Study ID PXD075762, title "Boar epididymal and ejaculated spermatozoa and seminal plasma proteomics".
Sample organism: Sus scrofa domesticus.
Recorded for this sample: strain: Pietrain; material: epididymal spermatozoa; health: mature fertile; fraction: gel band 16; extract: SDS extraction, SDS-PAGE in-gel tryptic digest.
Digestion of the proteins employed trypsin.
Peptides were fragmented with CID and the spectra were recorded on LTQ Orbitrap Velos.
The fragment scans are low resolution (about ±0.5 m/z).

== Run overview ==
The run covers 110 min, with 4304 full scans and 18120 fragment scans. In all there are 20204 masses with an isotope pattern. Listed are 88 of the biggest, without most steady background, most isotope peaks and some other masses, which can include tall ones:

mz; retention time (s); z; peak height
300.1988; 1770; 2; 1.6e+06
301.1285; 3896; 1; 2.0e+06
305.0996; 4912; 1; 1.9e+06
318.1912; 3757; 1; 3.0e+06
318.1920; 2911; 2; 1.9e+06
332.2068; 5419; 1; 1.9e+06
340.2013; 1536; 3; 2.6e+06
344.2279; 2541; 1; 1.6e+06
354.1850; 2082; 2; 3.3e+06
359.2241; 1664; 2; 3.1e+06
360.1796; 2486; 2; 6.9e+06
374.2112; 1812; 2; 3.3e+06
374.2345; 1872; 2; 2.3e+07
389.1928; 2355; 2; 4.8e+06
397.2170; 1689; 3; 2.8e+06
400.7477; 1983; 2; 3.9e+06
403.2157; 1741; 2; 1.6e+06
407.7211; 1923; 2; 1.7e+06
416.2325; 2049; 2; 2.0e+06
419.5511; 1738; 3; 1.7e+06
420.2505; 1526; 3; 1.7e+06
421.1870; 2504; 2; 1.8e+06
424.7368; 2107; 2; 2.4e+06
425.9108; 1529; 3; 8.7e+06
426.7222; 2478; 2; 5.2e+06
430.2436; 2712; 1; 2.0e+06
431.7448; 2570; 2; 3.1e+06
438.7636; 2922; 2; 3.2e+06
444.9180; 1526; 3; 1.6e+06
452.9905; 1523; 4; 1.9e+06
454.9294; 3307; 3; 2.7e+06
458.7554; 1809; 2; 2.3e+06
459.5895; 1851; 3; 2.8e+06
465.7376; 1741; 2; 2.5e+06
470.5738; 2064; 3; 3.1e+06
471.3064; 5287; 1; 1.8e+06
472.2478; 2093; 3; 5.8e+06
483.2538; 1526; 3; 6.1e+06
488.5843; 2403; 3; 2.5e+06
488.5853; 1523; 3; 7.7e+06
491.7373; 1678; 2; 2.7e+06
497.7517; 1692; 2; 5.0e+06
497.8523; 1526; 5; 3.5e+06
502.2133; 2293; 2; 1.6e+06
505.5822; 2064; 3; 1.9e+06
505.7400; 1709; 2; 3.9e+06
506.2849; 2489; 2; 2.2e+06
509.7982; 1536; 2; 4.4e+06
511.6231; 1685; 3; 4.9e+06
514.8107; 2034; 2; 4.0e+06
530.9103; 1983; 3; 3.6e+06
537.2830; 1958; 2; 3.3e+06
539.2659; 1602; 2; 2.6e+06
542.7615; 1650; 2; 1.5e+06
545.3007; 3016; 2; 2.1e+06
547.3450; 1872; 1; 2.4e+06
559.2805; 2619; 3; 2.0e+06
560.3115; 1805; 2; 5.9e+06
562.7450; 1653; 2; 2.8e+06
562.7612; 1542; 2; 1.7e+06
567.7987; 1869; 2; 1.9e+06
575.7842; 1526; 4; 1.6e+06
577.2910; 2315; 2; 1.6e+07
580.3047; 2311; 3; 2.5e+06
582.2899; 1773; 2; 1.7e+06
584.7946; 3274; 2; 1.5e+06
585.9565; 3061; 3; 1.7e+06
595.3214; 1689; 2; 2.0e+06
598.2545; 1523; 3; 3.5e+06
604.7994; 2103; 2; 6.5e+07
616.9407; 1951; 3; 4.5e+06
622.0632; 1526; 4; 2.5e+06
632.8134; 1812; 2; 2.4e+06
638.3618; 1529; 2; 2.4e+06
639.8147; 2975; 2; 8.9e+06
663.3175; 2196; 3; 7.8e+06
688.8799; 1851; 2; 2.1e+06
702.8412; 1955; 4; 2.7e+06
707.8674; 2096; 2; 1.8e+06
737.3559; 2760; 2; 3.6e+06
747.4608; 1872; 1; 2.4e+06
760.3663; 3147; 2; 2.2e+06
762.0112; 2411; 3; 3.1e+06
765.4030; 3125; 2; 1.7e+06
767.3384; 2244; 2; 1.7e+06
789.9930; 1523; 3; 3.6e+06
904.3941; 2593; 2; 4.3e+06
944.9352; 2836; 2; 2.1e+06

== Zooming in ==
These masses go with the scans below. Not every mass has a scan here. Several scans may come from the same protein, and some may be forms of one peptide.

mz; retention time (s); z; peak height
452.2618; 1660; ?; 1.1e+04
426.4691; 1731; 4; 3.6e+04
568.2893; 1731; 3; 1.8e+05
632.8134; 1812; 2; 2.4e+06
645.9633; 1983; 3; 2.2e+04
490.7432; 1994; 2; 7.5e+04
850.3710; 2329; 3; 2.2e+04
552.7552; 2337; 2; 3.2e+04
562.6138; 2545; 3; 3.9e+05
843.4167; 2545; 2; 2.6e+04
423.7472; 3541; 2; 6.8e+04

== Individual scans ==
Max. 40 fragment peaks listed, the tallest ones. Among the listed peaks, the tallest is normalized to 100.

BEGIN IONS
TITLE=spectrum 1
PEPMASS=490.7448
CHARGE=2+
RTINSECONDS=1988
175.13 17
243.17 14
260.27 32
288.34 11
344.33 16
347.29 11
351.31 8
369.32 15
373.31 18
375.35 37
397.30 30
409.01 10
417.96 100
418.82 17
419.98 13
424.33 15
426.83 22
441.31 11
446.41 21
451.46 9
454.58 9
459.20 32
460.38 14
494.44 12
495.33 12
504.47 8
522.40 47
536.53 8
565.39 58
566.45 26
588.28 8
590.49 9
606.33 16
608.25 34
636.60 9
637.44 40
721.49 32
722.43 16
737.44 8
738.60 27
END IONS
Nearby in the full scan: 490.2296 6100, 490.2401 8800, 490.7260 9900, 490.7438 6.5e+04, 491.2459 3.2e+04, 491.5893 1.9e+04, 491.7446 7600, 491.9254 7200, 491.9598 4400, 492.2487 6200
Putative peptide: AGNTDFSIR - 0.99
Source protein: Ig-like domain-containing protein (A0A8D1VZ24)
Annotated peaks: y1 (175.13), y2 (288.34), y3 (375.35), y4 (522.40), y5 (637.44), y6 (738.60), y7++ (426.83), b3 (243.17), b4 (344.33), b5 (459.20), b6 (606.33), y4-H2O (504.47), b5-H2O (441.31), b6-H2O (588.28), b5 iso1 (460.38)

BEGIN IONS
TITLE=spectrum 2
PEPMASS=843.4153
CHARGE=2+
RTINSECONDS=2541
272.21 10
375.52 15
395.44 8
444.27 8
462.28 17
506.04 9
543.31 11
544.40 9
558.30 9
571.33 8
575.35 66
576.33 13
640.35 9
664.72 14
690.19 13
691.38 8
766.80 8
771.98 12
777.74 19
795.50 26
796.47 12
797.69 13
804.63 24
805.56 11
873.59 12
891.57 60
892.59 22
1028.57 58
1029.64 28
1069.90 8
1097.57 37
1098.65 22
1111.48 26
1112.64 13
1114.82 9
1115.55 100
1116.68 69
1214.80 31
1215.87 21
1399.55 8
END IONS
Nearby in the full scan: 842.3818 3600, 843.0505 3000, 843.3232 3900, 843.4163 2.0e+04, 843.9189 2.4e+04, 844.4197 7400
Putative peptide: C[+39.9949]KSLVSHSNDLSSLR - 0.90
Source protein: Sperm acrosome associated 9 (A0A4X1T5H9)
Annotated peaks: y3 (375.52), y4 (462.28), y5 (575.35), y6 (690.19), y7 (804.63), y8 (891.57), y9 (1028.57), y10 (1115.55), y11 (1214.80), y12++ (664.72), y14++ (771.98), b2 (272.21), b5 (571.33), b7 (795.50), b10 (1111.48), y8-H2O (873.59), y9-H2O++ (506.04), b6-H2O (640.35), a5 (543.31), a4 or y4-H2O (444.27), y10++ or y5-NH3 (558.30), y5 iso1 (576.33), b7 iso1 (796.47), y7 iso1 (805.56), y8 iso1 (892.59), y9 iso1 (1029.64), b10 iso1 (1112.64), y10 iso1 (1116.68), y11 iso1 (1215.87)

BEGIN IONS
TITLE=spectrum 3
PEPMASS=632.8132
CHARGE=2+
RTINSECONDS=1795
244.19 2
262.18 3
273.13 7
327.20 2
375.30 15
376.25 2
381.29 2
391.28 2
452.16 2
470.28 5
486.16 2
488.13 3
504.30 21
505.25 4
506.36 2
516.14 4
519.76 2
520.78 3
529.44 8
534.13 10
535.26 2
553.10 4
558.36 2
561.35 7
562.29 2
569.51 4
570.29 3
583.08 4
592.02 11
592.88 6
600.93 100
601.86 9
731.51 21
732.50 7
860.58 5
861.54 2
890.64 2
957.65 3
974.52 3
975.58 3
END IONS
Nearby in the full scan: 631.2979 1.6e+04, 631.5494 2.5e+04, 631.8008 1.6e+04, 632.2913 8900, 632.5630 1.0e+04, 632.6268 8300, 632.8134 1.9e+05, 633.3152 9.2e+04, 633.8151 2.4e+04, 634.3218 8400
Putative peptide: [+42.0106]-TM[+15.9949]NEVKESLR - 0.99
Source protein: Sperm acrosome associated 9 (A0A4X1T5H9)
Annotated peaks: y3 (375.30), y4 (504.30), y6 (731.51), y7 (860.58), y8 (974.52), y9++ (561.35), b4 (534.13), b2-H2O (273.13), b4-H2O (516.14), y3 iso1 (376.25), y4 iso1 (505.25), b4 iso1 (535.26), y6 iso1 (732.50), y7 iso1 (861.54)

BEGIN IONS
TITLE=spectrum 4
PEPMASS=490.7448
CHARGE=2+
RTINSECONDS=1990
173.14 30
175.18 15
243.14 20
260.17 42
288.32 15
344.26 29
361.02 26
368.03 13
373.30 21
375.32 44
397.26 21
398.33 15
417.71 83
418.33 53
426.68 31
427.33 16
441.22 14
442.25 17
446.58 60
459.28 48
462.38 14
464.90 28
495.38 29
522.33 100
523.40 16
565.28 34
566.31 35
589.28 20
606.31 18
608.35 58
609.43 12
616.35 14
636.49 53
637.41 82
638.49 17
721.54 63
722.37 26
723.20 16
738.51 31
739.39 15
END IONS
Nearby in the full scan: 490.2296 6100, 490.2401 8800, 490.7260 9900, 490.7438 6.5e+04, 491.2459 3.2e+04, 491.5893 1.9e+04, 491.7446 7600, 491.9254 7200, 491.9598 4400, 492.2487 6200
The same precursor as scan 1 and at about the same time. The peaks in common include that scan's b5, b6, y1, y2, y3, y4, y5 and y6.
Putative peptide: AGNTDFSIR - 0.99
Source protein: Ig-like domain-containing protein (A0A8D1VZ24)
Annotated peaks: y1 (175.18), y2 (288.32), y3 (375.32), y4 (522.33), y5 (637.41), y6 (738.51), b3 (243.14), b4 (344.26), b5 (459.28), b6 (606.31), b5-H2O (441.22), b5-NH3 (442.25), b6-NH3 (589.28), y4 iso1 (523.40), y5 iso1 (638.49), y6 iso1 (739.39)

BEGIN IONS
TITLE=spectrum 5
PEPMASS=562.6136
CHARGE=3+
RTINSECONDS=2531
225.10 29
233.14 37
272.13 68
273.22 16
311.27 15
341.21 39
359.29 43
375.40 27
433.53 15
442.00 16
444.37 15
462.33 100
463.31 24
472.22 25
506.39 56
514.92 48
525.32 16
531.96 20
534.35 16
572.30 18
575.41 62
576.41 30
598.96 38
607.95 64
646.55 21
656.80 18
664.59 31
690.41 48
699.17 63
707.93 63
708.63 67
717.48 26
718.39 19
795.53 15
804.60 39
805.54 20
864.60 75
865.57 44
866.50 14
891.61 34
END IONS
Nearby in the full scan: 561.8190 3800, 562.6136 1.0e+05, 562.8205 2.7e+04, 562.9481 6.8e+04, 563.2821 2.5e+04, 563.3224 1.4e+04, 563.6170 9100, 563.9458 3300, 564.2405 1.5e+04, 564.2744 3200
Same neutral mass as scan 2, at another charge and at about the same time. Shared peaks include that scan's b7, y3, y4, y5, y6, y7, y8 and y12++.
Putative peptide: C[+39.9949]KSLVSHSNDLSSLR - 0.75; something else - 0.25
Source protein: Sperm acrosome associated 9 (A0A4X1T5H9), if the peptide is right
Annotated peaks: y3 (375.40), y4 (462.33), y5 (575.41), y6 (690.41), y7 (804.60), y8 (891.61), y9++ (514.92), y11++ (607.95), y12++ (664.59), y13++ (707.93), b2 (272.13), b3 (359.29), b4 (472.22), b7 (795.53), b8++ (442.00), b12++ (656.80), b3-H2O (341.21), y4-H2O or a4 (444.37), y4 iso1 (463.31), y5 iso1 (576.41), y7 iso1 (805.54)

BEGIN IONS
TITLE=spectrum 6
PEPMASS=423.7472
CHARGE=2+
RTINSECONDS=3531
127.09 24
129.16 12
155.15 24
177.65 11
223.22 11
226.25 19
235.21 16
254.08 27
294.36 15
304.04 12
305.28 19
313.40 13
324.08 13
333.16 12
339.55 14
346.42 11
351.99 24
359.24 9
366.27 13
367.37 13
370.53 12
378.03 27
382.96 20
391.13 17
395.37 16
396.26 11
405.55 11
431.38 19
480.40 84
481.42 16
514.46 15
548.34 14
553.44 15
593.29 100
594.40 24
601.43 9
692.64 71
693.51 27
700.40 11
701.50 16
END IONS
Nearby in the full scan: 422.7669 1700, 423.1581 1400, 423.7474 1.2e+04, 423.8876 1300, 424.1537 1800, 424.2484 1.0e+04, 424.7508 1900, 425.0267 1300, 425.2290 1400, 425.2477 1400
Putative peptide: GPVLWFK - 0.99
Source protein: Ig-like domain-containing protein (A0A8D1VZ24)
Annotated peaks: y2 (294.36), y3 (480.40), y4 (593.29), y5 (692.64), y6++ (395.37), b2 (155.15), b3 (254.08), b5 (553.44), b6 (700.40), y1-H2O (129.16), a2 (127.09), a3 (226.25), y3 iso1 (481.42), y4 iso1 (594.40), y5 iso1 (693.51)

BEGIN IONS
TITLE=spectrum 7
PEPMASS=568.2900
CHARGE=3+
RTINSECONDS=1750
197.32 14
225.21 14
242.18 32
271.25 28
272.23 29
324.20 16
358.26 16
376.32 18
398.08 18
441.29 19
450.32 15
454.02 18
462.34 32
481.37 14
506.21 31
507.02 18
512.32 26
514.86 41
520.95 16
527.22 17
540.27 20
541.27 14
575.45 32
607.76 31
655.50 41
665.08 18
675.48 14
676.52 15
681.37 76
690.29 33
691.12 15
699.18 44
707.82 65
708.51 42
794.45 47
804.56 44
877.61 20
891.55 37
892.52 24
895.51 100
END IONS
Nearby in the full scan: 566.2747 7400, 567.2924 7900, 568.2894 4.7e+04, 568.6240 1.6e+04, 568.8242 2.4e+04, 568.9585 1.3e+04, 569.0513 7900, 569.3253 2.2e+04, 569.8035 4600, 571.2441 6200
Against scan 2, the neutral mass is about 17.03 Da heavier. Shared peaks include that scan's y4, y5, y6, y7 and y8.
Putative peptide: C[+57.0215]KSLVSHSNDLSSLR - 0.99
Source protein: Sperm acrosome associated 9 (A0A4X1T5H9)
Annotated peaks: y4 (462.34), y5 (575.45), y6 (690.29), y7 (804.56), y8 (891.55), y9++ (514.86), y11++ (607.76), y13++ (707.82), b3 (376.32), b6 (675.48), b8++ (450.32), b12++ (665.08), b2-NH3 (272.23), b8-H2O++ (441.29), b2-H2O or y2-NH3 (271.25), b3-H2O or y3-NH3 (358.26), y6 iso1 (691.12), y8 iso1 (892.52)

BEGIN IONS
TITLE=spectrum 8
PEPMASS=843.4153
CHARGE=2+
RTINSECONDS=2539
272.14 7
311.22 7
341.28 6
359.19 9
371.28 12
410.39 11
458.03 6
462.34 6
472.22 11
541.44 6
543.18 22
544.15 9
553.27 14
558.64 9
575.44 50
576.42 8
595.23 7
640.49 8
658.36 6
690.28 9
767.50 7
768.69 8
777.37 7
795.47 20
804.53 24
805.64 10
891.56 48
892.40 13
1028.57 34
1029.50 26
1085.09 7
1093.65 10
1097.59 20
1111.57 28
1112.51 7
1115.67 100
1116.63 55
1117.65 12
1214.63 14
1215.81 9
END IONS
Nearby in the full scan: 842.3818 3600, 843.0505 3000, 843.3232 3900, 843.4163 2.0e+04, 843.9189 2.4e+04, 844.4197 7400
The same precursor as scan 2 and at about the same time. Recurring here: that scan's b10, y4, y5, y7, y8, y9, y10 and y11.
Putative peptide: C[+39.9949]KSLVSHSNDLSSLR - 0.75; something else - 0.25
Source protein: Sperm acrosome associated 9 (A0A4X1T5H9), if the peptide is right
Annotated peaks: y4 (462.34), y5 (575.44), y7 (804.53), y8 (891.56), y9 (1028.57), y10 (1115.67), y10++ (558.64), y11 (1214.63), b2 (272.14), b3 (359.19), b4 (472.22), b6 (658.36), b7 (795.47), b10 (1111.57), y10-H2O (1097.59), b3-H2O (341.28), b5-H2O (553.27), b6-H2O (640.49), b7-H2O (777.37), b10-H2O (1093.65), a7 (767.50), y5 iso1 (576.42), y7 iso1 (805.64), y8 iso1 (892.40), y9 iso1 (1029.50), b10 iso1 (1112.51), y10 iso1 (1116.63), y11 iso1 (1215.81)

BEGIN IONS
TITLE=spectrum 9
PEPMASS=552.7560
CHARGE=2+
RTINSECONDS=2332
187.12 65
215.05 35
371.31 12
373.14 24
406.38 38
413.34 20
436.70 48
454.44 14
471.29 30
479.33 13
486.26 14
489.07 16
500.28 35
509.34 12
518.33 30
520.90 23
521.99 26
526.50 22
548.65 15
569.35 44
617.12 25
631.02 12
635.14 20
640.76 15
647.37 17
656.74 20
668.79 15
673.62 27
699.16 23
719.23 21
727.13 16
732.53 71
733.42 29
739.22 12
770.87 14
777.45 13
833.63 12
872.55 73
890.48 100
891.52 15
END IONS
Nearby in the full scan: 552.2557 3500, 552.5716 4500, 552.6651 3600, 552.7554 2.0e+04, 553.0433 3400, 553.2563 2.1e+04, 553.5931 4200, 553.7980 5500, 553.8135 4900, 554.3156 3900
Putative peptide: DVGTYYC[+57.0215]VK - 0.99
Source protein: Ig-like domain-containing protein (A0A8D1VZ24)
Annotated peaks: y3 (406.38), y4 (569.35), y5 (732.53), y6 (833.63), y7 (890.48), b2 (215.05), b4 (373.14), b6 (699.16), b5-H2O (518.33), a2 (187.12), y5 iso1 (733.42), y7 iso1 (891.52)

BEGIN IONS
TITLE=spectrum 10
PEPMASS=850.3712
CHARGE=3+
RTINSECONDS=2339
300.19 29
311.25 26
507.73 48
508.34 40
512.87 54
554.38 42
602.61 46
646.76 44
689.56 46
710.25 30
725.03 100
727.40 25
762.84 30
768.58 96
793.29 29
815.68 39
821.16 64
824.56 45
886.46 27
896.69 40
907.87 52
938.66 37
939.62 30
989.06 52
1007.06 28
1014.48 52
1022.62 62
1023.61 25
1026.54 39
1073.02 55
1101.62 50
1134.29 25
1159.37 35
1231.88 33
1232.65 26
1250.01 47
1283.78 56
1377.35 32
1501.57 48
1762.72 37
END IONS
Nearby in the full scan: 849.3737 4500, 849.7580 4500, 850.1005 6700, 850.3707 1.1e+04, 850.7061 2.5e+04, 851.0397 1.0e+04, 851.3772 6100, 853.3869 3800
Putative peptide: YQNLENDEDGAQASPEPDGGVSTR - 0.60; something else - 0.40
Source protein: Transmembrane protein 134 (A0A8D1YYC9), if the peptide is right
Annotated peaks: y10 (1014.48), y10++ (507.73), y11 (1101.62), b12++ (689.56), b13++ (725.03), b14++ (768.58), b19-H2O++ or y20-H2O++ (1007.06)

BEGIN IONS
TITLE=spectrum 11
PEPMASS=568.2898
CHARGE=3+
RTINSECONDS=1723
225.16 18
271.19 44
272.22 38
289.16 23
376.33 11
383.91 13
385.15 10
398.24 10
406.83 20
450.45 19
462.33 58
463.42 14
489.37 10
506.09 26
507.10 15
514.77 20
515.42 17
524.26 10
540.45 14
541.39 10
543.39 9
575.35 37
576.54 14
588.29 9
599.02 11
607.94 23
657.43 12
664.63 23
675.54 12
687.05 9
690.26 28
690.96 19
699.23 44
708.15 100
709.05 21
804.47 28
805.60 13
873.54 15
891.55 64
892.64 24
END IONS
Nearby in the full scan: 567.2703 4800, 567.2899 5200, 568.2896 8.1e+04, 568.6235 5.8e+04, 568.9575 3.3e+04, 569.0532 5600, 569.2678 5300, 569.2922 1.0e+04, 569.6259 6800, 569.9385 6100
The same precursor as scan 7 and at about the same time. Recurring here: that scan's y4, y5, y6, y7, y8, y9++, y11++ and y13++.
Putative peptide: C[+57.0215]KSLVSHSNDLSSLR - 0.99
Source protein: Sperm acrosome associated 9 (A0A4X1T5H9)
Annotated peaks: y4 (462.33), y5 (575.35), y6 (690.26), y7 (804.47), y8 (891.55), y9++ (514.77), y11++ (607.94), y12++ (664.63), y13++ (708.15), b2 (289.16), b3 (376.33), b4 (489.37), b5 (588.29), b7++ (406.83), b8++ (450.45), y11-H2O++ (599.02), b6-H2O (657.43), b2-H2O or y2-NH3 (271.19), y4 iso1 (463.42), y5 iso1 (576.54), y7 iso1 (805.60), y8 iso1 (892.64)

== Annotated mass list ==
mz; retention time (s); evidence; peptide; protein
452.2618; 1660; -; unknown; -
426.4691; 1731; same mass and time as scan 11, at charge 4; C[+57.0215]KSLVSHSNDLSSLR; Sperm acrosome associated 9 (A0A4X1T5H9)
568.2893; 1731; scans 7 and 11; C[+57.0215]KSLVSHSNDLSSLR; Sperm acrosome associated 9 (A0A4X1T5H9)
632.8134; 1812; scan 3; [+42.0106]-TM[+15.9949]NEVKESLR; Sperm acrosome associated 9 (A0A4X1T5H9)
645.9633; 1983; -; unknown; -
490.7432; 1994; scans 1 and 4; AGNTDFSIR; Ig-like domain-containing protein (A0A8D1VZ24)
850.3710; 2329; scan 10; YQNLENDEDGAQASPEPDGGVSTR (uncertain); Transmembrane protein 134 (A0A8D1YYC9), if the peptide is right
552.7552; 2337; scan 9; DVGTYYC[+57.0215]VK; Ig-like domain-containing protein (A0A8D1VZ24)
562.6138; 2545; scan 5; C[+39.9949]KSLVSHSNDLSSLR (uncertain); Sperm acrosome associated 9 (A0A4X1T5H9), if the peptide is right
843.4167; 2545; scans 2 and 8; C[+39.9949]KSLVSHSNDLSSLR; Sperm acrosome associated 9 (A0A4X1T5H9)
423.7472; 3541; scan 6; GPVLWFK; Ig-like domain-containing protein (A0A8D1VZ24)

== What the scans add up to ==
- Scans 1, 4, 6 and 9: 3 peptides of Ig-like domain-containing protein (A0A8D1VZ24). These scans cover residues 62-68, 112-120 and 213-221 of its 499 residues.
- Scans 2, 3, 7 and 11: 2 peptides of Sperm acrosome associated 9 (A0A4X1T5H9). These scans cover residues 2-11 and 102-116 of its 223 residues. Scans 5 and 8 may belong here too.